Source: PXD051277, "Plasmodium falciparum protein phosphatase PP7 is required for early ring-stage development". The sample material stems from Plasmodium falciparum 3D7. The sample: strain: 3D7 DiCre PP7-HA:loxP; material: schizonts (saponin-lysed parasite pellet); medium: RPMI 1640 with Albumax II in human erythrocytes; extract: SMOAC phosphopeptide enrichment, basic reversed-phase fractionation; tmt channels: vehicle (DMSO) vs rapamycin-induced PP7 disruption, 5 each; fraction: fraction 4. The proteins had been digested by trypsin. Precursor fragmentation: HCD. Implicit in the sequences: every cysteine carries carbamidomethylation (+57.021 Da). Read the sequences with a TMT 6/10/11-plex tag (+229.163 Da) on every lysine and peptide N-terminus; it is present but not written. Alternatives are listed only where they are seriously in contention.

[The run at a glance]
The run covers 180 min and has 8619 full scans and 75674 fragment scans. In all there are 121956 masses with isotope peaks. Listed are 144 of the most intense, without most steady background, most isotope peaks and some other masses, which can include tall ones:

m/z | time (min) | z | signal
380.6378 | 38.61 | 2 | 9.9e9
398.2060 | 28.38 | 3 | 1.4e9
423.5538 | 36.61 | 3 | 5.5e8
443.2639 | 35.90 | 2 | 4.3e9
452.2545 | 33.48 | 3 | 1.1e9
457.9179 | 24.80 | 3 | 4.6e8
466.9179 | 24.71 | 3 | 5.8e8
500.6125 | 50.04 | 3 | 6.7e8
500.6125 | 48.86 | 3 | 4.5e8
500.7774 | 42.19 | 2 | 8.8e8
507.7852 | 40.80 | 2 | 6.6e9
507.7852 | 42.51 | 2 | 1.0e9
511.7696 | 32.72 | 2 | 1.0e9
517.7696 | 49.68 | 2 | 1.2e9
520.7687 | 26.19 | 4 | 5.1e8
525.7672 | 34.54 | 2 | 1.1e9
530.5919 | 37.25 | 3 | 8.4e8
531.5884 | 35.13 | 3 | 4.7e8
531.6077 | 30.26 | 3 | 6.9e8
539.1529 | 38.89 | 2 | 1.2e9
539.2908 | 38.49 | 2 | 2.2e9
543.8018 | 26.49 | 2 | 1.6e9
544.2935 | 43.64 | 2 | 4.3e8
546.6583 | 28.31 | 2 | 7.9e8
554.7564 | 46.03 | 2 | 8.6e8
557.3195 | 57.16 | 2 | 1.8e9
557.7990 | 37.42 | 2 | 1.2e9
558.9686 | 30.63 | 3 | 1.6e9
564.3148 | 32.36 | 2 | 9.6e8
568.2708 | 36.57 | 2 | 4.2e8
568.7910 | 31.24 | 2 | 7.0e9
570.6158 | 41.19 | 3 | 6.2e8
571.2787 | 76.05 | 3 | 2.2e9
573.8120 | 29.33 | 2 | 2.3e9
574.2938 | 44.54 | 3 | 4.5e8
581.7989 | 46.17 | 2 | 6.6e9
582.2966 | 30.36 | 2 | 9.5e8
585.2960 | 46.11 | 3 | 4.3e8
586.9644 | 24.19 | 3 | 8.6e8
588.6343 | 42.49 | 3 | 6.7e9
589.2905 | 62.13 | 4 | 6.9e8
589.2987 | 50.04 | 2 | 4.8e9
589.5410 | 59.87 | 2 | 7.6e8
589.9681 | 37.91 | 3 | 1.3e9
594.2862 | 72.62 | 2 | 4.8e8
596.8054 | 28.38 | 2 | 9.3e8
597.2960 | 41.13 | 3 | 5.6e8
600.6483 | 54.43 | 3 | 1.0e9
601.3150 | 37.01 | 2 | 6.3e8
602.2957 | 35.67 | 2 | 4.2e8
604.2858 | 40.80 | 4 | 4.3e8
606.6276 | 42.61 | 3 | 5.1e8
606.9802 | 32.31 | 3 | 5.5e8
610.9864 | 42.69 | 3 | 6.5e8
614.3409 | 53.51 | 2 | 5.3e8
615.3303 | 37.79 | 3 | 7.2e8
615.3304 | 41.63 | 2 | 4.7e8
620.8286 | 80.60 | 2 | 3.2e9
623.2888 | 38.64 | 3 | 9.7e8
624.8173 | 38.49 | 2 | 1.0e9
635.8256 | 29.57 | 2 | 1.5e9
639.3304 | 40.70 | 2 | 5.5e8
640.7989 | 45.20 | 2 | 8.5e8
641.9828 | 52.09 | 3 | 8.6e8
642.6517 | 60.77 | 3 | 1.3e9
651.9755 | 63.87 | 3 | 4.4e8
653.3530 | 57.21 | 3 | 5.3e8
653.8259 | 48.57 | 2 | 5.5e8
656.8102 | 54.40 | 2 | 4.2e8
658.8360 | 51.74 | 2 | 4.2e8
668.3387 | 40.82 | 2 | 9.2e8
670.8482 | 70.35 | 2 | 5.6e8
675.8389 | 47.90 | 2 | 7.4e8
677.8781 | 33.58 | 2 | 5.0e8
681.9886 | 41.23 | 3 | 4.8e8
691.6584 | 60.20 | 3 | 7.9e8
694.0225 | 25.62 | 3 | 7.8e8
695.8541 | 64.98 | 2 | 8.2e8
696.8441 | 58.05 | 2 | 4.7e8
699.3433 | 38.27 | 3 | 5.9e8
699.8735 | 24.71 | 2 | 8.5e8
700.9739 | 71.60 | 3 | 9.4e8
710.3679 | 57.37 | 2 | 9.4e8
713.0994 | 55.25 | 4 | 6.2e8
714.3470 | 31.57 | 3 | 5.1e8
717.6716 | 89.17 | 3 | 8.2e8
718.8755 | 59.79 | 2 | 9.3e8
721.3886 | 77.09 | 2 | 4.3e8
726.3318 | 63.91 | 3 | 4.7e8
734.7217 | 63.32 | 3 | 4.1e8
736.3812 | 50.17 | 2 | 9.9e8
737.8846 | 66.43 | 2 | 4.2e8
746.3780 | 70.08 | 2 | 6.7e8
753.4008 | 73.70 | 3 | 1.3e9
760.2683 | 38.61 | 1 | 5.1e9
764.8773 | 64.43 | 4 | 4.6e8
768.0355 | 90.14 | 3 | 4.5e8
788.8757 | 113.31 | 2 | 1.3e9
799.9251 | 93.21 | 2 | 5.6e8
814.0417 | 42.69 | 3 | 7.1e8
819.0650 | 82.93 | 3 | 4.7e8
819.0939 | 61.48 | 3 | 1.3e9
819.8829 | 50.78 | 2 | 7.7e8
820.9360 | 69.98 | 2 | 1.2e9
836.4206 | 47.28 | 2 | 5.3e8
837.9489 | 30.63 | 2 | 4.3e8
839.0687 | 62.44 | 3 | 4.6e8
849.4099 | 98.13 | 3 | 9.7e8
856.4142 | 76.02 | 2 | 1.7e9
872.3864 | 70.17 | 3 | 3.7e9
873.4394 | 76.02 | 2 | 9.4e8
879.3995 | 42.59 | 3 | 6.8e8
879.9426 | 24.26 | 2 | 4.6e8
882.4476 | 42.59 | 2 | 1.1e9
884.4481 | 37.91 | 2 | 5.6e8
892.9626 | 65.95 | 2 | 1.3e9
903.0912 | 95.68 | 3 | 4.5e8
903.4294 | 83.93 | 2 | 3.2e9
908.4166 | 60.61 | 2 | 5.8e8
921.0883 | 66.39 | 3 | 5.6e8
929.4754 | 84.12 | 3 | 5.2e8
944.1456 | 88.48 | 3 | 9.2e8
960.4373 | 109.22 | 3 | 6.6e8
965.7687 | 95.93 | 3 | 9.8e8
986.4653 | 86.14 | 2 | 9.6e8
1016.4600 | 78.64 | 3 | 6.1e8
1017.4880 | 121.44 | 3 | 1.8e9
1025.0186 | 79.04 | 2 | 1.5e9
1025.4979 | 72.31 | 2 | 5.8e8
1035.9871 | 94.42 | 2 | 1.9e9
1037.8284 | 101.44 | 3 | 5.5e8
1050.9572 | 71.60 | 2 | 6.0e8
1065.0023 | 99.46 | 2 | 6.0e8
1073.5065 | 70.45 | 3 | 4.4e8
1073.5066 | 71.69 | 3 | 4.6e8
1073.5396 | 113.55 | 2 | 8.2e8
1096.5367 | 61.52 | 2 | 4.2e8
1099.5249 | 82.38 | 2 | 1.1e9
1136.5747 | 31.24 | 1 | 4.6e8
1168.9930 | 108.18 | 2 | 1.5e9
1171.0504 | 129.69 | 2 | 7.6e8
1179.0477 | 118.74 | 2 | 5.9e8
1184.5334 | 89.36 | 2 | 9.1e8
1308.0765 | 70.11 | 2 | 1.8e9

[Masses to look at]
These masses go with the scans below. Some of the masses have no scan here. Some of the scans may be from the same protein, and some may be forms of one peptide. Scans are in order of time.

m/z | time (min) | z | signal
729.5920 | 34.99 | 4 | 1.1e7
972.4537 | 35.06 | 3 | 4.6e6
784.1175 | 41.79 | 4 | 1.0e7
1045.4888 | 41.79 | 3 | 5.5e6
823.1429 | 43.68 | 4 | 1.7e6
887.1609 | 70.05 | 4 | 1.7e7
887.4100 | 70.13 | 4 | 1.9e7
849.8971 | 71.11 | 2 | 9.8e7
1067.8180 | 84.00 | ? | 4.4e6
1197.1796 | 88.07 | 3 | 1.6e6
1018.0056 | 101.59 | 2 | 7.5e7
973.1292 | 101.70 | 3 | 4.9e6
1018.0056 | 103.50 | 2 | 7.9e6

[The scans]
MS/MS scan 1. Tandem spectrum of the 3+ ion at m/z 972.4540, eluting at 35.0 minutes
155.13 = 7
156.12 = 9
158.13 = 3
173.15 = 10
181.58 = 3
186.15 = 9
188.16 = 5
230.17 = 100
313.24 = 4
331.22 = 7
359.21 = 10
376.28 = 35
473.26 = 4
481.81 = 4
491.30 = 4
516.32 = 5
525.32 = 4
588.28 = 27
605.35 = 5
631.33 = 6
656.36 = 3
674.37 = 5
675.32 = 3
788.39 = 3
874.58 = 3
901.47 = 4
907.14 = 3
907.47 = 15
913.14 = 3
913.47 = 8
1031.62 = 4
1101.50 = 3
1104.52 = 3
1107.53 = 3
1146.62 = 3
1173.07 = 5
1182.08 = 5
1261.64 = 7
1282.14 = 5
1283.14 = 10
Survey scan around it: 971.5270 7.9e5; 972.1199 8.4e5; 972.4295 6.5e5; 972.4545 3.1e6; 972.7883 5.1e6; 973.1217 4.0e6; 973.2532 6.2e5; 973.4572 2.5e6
Annotated peaks: {"whole tag": 230.17, "y1": 376.28, "b3": 588.28, "b1": 359.21, "a1": 331.22, "b7": 1261.64, "b7++": 631.33, "internal NDSK": 674.37, "y3": 605.35, "y14-H3PO4++": 1173.07, "y5-H3PO4++": 516.32, "b2": 473.26, "y2": 491.30, "y5-H3PO4": 1031.62, "y4++": 481.81, "b6": 1146.62, "b4": 675.32}
Candidate: ENDSKNDS(ph)ENDS(ph)KNDK, very high
From: Uncharacterized protein (PF3D7_1014900, Q8IJP6)

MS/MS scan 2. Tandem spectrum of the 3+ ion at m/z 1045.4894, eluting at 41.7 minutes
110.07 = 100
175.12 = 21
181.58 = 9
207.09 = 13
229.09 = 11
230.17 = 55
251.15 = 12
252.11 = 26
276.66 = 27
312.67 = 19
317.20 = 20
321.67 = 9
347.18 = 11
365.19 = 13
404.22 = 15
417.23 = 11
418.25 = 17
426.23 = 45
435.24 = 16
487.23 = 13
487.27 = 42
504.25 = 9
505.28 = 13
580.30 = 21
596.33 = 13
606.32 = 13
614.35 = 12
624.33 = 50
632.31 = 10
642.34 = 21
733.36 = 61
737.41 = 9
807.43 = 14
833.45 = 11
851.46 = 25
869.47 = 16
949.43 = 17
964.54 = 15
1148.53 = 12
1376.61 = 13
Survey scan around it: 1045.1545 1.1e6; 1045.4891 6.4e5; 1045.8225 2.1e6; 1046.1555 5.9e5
Annotated peaks: {"imm(H)": 110.07, "y6": 733.36, "whole tag": 230.17, "b4-H2O": 624.33, "b6-H2O++": 426.23, "b3-H2O": 487.27, "internal HN": 252.11, "b6-H2O": 851.46, "b4": 642.34, "y1": 175.12, "b1": 317.20, "b4-H2O++": 312.67, "y8": 949.43, "b2": 418.25, "b6++": 435.24, "b6": 869.47, "b7-H2O": 964.54, "y12": 1376.61, "y4-NH3": 487.23, "internal HIN": 365.19, "b3": 505.28, "internal HI": 251.15, "a4": 614.35, "y10": 1148.53, "internal NN": 229.09, "y5": 632.31, "y4": 504.25, "b4++": 321.67, "b5-H2O": 737.41}
Candidate: STSHINLHNT(ph)TEINNAQTDTQNNTR selected as M+1, low; alternatively STSHINLHNTT(ph)EINNAQTDTQNNTR selected as M+1, low; alternatively STS(ph)HINLHNTTEINNAQTDTQNNTR selected as M+1, very low
From: Uncharacterized protein (PF3D7_1014900, Q8IJP6)

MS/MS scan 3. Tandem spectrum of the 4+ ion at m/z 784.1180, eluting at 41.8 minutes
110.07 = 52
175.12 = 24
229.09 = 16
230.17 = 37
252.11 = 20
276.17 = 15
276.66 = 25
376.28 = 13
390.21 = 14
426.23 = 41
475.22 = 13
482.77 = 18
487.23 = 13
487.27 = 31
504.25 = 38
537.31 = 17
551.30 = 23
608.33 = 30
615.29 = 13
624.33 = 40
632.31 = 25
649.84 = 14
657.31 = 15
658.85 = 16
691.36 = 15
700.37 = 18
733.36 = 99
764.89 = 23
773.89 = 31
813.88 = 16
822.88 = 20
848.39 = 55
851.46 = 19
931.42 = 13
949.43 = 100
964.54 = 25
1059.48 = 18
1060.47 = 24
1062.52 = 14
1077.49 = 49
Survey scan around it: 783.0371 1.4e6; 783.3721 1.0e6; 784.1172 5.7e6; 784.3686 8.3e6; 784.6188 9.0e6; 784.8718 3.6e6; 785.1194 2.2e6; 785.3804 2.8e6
Annotated peaks: {"b6": 949.43, "y6": 733.36, "y7": 848.39, "imm(H)": 110.07, "y9": 1077.49, "b6-H3PO4++": 426.23, "b4-H3PO4": 624.33, "y4": 504.25, "whole tag": 230.17, "b12-H3PO4++": 773.89, "b3-H3PO4": 487.27, "b9-H3PO4++": 608.33, "y5": 632.31, "b7-H3PO4": 964.54, "y9-NH3": 1060.47, "y1": 175.12, "b8-H3PO4++": 551.30, "internal HN": 252.11, "b12++": 822.88, "b6-H3PO4": 851.46, "b7-H3PO4++": 482.77, "y9-H2O": 1059.48, "b12-H2O++": 813.88, "internal NN": 229.09, "b10-H3PO4++": 658.85, "b9++": 657.31, "y2": 276.17, "y3": 390.21, "b7": 1062.52, "y5-NH3": 615.29, "y4-NH3": 487.23, "b6-H2O": 931.42, "b6++": 475.22}
Candidate: STS(ph)HINLHNTTEINNAQTDTQNNTR, low; alternatively S(ph)TSHINLHNTTEINNAQTDTQNNTR, very low; alternatively ST(ph)SHINLHNTTEINNAQTDTQNNTR, very low
From: Uncharacterized protein (PF3D7_1014900, Q8IJP6)

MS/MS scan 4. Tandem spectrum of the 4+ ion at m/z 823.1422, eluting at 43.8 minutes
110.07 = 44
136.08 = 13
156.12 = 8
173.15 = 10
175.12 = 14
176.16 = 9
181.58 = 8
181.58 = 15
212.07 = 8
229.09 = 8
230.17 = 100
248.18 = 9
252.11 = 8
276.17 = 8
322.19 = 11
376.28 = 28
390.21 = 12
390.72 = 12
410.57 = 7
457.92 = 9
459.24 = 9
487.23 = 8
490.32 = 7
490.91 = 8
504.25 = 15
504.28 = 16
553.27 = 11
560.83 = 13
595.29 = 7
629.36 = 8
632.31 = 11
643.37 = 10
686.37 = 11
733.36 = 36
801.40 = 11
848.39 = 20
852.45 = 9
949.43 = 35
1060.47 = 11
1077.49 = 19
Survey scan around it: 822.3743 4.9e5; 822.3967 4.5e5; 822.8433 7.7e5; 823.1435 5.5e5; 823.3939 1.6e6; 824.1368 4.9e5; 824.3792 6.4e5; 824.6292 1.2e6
Annotated peaks: {"whole tag": 230.17, "imm(H)": 110.07, "y6": 733.36, "y8": 949.43, "y7": 848.39, "y9": 1077.49, "b7-H3PO4++": 504.28, "y4": 504.25, "y1": 175.12, "b8-H3PO4++": 560.83, "b5-H3PO4++": 390.72, "y3": 390.21, "b7++": 553.27, "y9-NH3": 1060.47, "b10-H3PO4++": 686.37, "b4-H3PO4++": 322.19, "y5": 632.31, "b4-H3PO4": 643.37, "internal HN": 252.11, "internal NN": 229.09, "y4-NH3": 487.23, "b9-H3PO4++": 629.36, "y2": 276.17}
Candidate: RSTS(ph)HINLHNTTEINNAQTDTQNNTR, low; alternatively RST(ph)SHINLHNTTEINNAQTDTQNNTR, very low; alternatively RS(ph)TSHINLHNTTEINNAQTDTQNNTR, very low
From: Uncharacterized protein (PF3D7_1014900, Q8IJP6)

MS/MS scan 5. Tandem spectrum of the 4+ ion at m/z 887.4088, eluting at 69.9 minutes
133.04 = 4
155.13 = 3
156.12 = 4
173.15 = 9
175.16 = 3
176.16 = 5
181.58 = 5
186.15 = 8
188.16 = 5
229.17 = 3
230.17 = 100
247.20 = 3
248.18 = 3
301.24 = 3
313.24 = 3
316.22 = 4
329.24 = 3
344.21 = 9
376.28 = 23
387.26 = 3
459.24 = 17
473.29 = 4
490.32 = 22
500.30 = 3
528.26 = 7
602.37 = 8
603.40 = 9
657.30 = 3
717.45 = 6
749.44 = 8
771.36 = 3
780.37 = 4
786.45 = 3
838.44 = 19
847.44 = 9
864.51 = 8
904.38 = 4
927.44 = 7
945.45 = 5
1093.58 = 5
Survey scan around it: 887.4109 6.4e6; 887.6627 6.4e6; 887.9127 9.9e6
Annotated peaks: {"whole tag": 230.17, "y1": 376.28, "y2": 490.32, "b2": 459.24, "b1": 344.21, "y3": 603.40, "y5": 864.51, "b3-H3PO4": 528.26, "y4": 717.45, "y7": 1093.58, "y2-NH3": 473.29, "a1": 316.22, "b4-H3PO4": 657.30}
Candidate: NDS(ph)ENDS(ph)KN(deam)DKENDNDFNINK, very low; alternatively NDS(ph)ENDS(ph)KNDKEN(deam)DNDFNINK, very low; alternatively NDS(ph)ENDS(ph)KNDKENDNDFNINK selected as M+1, very low; alternatively NDS(ph)EN(deam)DS(ph)KNDKENDNDFNINK, very low
From: Uncharacterized protein (PF3D7_1014900, Q8IJP6)

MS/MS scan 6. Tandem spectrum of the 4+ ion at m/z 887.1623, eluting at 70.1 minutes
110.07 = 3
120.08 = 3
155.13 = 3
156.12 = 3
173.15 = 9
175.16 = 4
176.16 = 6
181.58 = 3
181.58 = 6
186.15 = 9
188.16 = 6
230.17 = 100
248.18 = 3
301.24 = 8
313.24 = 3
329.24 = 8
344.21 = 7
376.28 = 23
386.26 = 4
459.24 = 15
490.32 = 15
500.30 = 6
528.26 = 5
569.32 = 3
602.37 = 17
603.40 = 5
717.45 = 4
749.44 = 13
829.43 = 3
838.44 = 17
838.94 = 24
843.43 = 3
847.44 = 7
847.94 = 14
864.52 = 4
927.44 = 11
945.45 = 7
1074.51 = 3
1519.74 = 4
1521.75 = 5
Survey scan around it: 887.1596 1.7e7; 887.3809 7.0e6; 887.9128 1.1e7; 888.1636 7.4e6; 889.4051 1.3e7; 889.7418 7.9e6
Annotated peaks: {"whole tag": 230.17, "y1": 376.28, "b2": 459.24, "y2": 490.32, "b1": 344.21, "y3": 603.40, "b3-H3PO4": 528.26, "y4": 717.45, "y5": 864.52, "imm(F)": 120.08}
Candidate: NDS(ph)ENDS(ph)KNDKENDNDFNINK, high
From: Uncharacterized protein (PF3D7_1014900, Q8IJP6)

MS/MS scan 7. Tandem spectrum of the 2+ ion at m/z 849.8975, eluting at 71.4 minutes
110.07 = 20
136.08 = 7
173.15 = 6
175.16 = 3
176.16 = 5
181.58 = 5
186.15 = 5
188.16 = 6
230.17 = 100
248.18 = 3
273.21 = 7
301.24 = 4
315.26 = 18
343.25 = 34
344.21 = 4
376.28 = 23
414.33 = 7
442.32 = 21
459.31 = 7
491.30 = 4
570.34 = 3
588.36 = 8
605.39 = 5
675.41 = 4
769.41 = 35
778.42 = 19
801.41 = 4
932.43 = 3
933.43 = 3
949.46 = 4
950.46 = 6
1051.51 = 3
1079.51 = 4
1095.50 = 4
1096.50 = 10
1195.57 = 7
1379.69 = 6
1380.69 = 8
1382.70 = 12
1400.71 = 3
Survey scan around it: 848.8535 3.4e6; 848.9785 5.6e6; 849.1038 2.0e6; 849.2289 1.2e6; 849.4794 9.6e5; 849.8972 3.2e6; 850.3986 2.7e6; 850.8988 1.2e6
Annotated peaks: {"whole tag": 230.17, "b1": 343.25, "y1": 376.28, "b2": 442.32, "a1": 315.26, "y3-CH4SO": 588.36, "y2-CH4SO": 459.31, "a2": 414.33, "imm(Y)": 136.08, "b3": 605.39, "b6-H3PO4": 949.46}
Candidate: LVYS(ph)CDEM(ox)K, very high
From: Uncharacterized protein (PF3D7_1014900, Q8IJP6)

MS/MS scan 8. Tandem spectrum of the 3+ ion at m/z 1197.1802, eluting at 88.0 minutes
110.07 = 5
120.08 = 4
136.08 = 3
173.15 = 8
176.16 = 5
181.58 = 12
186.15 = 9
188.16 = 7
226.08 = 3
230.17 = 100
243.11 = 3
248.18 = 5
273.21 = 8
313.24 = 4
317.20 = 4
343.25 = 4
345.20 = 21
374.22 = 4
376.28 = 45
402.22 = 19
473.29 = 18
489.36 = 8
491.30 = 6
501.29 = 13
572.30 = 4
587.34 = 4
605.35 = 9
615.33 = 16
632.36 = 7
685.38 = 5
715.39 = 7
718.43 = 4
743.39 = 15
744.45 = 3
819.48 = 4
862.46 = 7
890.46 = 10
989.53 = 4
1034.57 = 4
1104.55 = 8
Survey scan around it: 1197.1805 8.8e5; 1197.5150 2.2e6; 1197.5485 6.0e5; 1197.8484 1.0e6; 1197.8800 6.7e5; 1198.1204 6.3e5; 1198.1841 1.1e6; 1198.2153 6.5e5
Annotated peaks: {"whole tag": 230.17, "y1": 376.28, "b1": 345.20, "b2": 402.22, "a3": 473.29, "b4": 615.33, "b5": 743.39, "b3": 501.29, "b6": 890.46, "y3": 605.35, "b8": 1104.55, "a5": 715.39, "a6": 862.46, "y2": 491.30, "b7": 989.53, "y3-H2O": 587.34, "a1": 317.20, "a2": 374.22, "y4": 718.43, "y5": 819.48, "imm(F)": 120.08, "y7": 1034.57, "internal NQ": 243.11}
Candidate: DGVNQFVDES(ph)TNEEERDS(ph)DNTTLNDK, low; alternatively DGVNQFVDES(ph)T(ph)NEEERDSDNTTLNDK, very low; alternatively DGVNQFVDEST(ph)NEEERDS(ph)DNTTLNDK, very low
From: Uncharacterized protein (PF3D7_1014900, Q8IJP6)

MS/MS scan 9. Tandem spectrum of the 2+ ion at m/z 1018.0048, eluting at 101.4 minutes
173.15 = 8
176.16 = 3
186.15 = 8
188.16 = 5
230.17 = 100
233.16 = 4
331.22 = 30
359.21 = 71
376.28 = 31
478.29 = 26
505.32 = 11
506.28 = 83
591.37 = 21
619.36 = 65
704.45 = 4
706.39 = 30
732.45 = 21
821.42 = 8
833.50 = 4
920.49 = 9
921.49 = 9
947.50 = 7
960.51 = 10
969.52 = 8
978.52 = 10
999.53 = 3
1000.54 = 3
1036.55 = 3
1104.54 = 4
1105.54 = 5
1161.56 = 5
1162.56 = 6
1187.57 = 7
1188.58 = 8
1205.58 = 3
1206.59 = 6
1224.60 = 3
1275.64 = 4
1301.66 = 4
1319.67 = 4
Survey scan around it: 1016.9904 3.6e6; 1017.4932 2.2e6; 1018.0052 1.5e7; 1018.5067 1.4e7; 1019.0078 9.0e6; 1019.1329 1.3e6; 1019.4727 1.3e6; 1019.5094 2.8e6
Annotated peaks: {"whole tag": 230.17, "b2": 506.28, "b1": 359.21, "b3": 619.36, "y1": 376.28, "y4": 706.39, "a1": 331.22, "a2": 478.29, "b4": 732.45, "a3": 591.37, "y2": 505.32, "y6 isotope": 921.49, "y6": 920.49, "y5": 821.42, "y8-H3PO4 isotope": 1105.54, "y8-H3PO4": 1104.54, "a4": 704.45, "b5": 833.50, "y9-H3PO4": 1205.58}
Candidate: EFIITS(ph)DVDSNEK, very high
From: Uncharacterized protein (PF3D7_1014900, Q8IJP6)

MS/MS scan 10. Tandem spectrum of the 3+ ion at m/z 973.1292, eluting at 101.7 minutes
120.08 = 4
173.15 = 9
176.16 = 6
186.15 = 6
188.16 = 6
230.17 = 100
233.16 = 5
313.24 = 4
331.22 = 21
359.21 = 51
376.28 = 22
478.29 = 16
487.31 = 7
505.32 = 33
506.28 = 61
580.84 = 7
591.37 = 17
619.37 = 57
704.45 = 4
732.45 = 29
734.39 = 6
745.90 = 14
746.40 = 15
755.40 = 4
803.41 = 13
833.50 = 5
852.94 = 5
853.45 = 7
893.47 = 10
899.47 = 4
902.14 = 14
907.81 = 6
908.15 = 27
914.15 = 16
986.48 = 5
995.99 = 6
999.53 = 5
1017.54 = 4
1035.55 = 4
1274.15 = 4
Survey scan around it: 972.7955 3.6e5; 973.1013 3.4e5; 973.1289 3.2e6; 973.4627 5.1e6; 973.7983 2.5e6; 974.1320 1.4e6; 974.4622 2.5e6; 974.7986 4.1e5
Against scan 9, this peptide measures about 882.37 Da heavier. The peaks in common include that scan's b1, b2, b3, b4, b5, y1 and y2.
Annotated peaks: {"whole tag": 230.17, "b2": 506.28, "b3": 619.37, "b1": 359.21, "y2": 505.32, "b4": 732.45, "y1": 376.28, "a1": 331.22, "a3": 591.37, "a2": 478.29, "y9-H3PO4++ isotope": 746.40, "y9-H3PO4++": 745.90, "y5-H3PO4": 803.41, "y11-H3PO4++ isotope": 853.45, "y6-H3PO4++": 580.84, "y2-H2O": 487.31, "y4": 734.39, "y11-H3PO4++": 852.94, "b5": 833.50, "b7-H3PO4": 1017.54, "a4": 704.45, "imm(F)": 120.08}
Candidate: EFIITS(ph)DVDSNEKS(ph)NDEK, high; alternatively EFIITSDVDS(ph)NEKS(ph)NDEK, very low
From: Uncharacterized protein (PF3D7_1014900, Q8IJP6)

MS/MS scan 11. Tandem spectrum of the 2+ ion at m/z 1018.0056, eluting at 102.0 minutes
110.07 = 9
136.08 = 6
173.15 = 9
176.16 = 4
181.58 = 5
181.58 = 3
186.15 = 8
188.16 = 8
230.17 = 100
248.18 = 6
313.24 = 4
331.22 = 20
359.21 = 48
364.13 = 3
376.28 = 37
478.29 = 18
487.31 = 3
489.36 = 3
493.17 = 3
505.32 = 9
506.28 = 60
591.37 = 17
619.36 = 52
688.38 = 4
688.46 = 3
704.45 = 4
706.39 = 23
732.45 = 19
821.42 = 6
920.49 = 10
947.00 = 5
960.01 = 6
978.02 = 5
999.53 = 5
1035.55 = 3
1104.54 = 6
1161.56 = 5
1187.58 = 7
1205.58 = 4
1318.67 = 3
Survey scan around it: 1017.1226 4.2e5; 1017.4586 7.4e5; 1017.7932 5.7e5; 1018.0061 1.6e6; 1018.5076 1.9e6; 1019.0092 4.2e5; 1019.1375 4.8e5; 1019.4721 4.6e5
Same precursor as scan 9. Shared peaks include scan 9's b2, b3, b4, y1, y2, y4, y5 and y6.
Annotated peaks: {"whole tag": 230.17, "b2": 506.28, "b3": 619.36, "b1": 359.21, "y1": 376.28, "y4": 706.39, "a1": 331.22, "b4": 732.45, "a2": 478.29, "a3": 591.37, "y6": 920.49, "y2": 505.32, "y5": 821.42, "y8-H3PO4": 1104.54, "y9-H3PO4": 1205.58, "a4": 704.45, "y4-H2O": 688.38, "y2-H2O": 487.31, "b10-H3PO4": 1318.67}
Candidate: EFIITS(ph)DVDSNEK, high; alternatively EFIIT(ph)SDVDSNEK, very low
From: Uncharacterized protein (PF3D7_1014900, Q8IJP6)

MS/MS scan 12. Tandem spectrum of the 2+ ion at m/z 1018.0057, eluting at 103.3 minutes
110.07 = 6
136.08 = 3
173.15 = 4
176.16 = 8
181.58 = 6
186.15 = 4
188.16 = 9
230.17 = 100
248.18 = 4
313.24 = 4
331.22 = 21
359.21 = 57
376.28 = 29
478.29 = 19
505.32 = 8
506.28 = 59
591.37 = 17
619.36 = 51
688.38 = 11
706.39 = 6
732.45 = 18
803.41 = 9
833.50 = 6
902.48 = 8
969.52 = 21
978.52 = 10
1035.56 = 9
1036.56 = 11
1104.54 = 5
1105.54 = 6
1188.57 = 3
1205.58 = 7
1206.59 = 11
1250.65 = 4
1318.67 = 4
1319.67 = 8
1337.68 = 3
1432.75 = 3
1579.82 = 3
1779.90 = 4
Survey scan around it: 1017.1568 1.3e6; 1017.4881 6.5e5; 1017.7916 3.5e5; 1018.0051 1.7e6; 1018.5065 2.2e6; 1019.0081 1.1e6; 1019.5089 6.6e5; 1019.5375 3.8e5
The same precursor as scan 11. A modification may sit on another residue here, which would move the fragments between the two sites. Shared peaks include scan 11's b1, b2, b3, b4, y1 and y2.
Annotated peaks: {"whole tag": 230.17, "b2": 506.28, "b1": 359.21, "b3": 619.36, "y1": 376.28, "a1": 331.22, "a2": 478.29, "b4": 732.45, "a3": 591.37, "b7 isotope": 1036.56, "y4-H3PO4": 688.38, "b7": 1035.56, "y5-H3PO4": 803.41, "y6-H3PO4": 902.48, "y2": 505.32, "y9-H3PO4": 1205.58, "y8-H3PO4 isotope": 1105.54, "b5": 833.50, "y8-H3PO4": 1104.54, "b10-H3PO4": 1318.67}
Candidate: EFIITSDVDS(ph)NEK, high
From: Uncharacterized protein (PF3D7_1014900, Q8IJP6)

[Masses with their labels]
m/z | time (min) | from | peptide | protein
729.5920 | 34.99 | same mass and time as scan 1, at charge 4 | ENDSKNDS(ph)ENDS(ph)KNDK | Uncharacterized protein (Q8IJP6)
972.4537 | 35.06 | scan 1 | ENDSKNDS(ph)ENDS(ph)KNDK | Uncharacterized protein (Q8IJP6)
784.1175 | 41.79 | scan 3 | STS(ph)HINLHNTTEINNAQTDTQNNTR (site uncertain) | Uncharacterized protein (Q8IJP6)
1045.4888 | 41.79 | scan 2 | STSHINLHNT(ph)TEINNAQTDTQNNTR selected as M+1 (site uncertain) | Uncharacterized protein (Q8IJP6)
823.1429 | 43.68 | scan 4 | RSTS(ph)HINLHNTTEINNAQTDTQNNTR (site uncertain) | Uncharacterized protein (Q8IJP6)
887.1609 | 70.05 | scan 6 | NDS(ph)ENDS(ph)KNDKENDNDFNINK | Uncharacterized protein (Q8IJP6)
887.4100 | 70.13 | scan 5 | NDS(ph)ENDS(ph)KN(deam)DKENDNDFNINK (uncertain) | Uncharacterized protein (Q8IJP6)
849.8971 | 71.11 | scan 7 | LVYS(ph)CDEM(ox)K | Uncharacterized protein (Q8IJP6)
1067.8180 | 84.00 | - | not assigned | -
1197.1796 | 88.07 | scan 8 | DGVNQFVDES(ph)TNEEERDS(ph)DNTTLNDK (site uncertain) | Uncharacterized protein (Q8IJP6)
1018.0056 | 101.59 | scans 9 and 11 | EFIITS(ph)DVDSNEK | Uncharacterized protein (Q8IJP6)
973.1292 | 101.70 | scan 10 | EFIITS(ph)DVDSNEKS(ph)NDEK (site uncertain) | Uncharacterized protein (Q8IJP6)
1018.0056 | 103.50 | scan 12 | EFIITSDVDS(ph)NEK | Uncharacterized protein (Q8IJP6)

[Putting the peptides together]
- Scans 1, 2, 3, 4, 5, 6, 7, 8, 9, 10, 11 and 12: 8 peptides of Uncharacterized protein (PF3D7_1014900, Q8IJP6). These scans cover residues 480-505, 842-867, 884-892, 908-933 and 979-996 of its 2279 residues.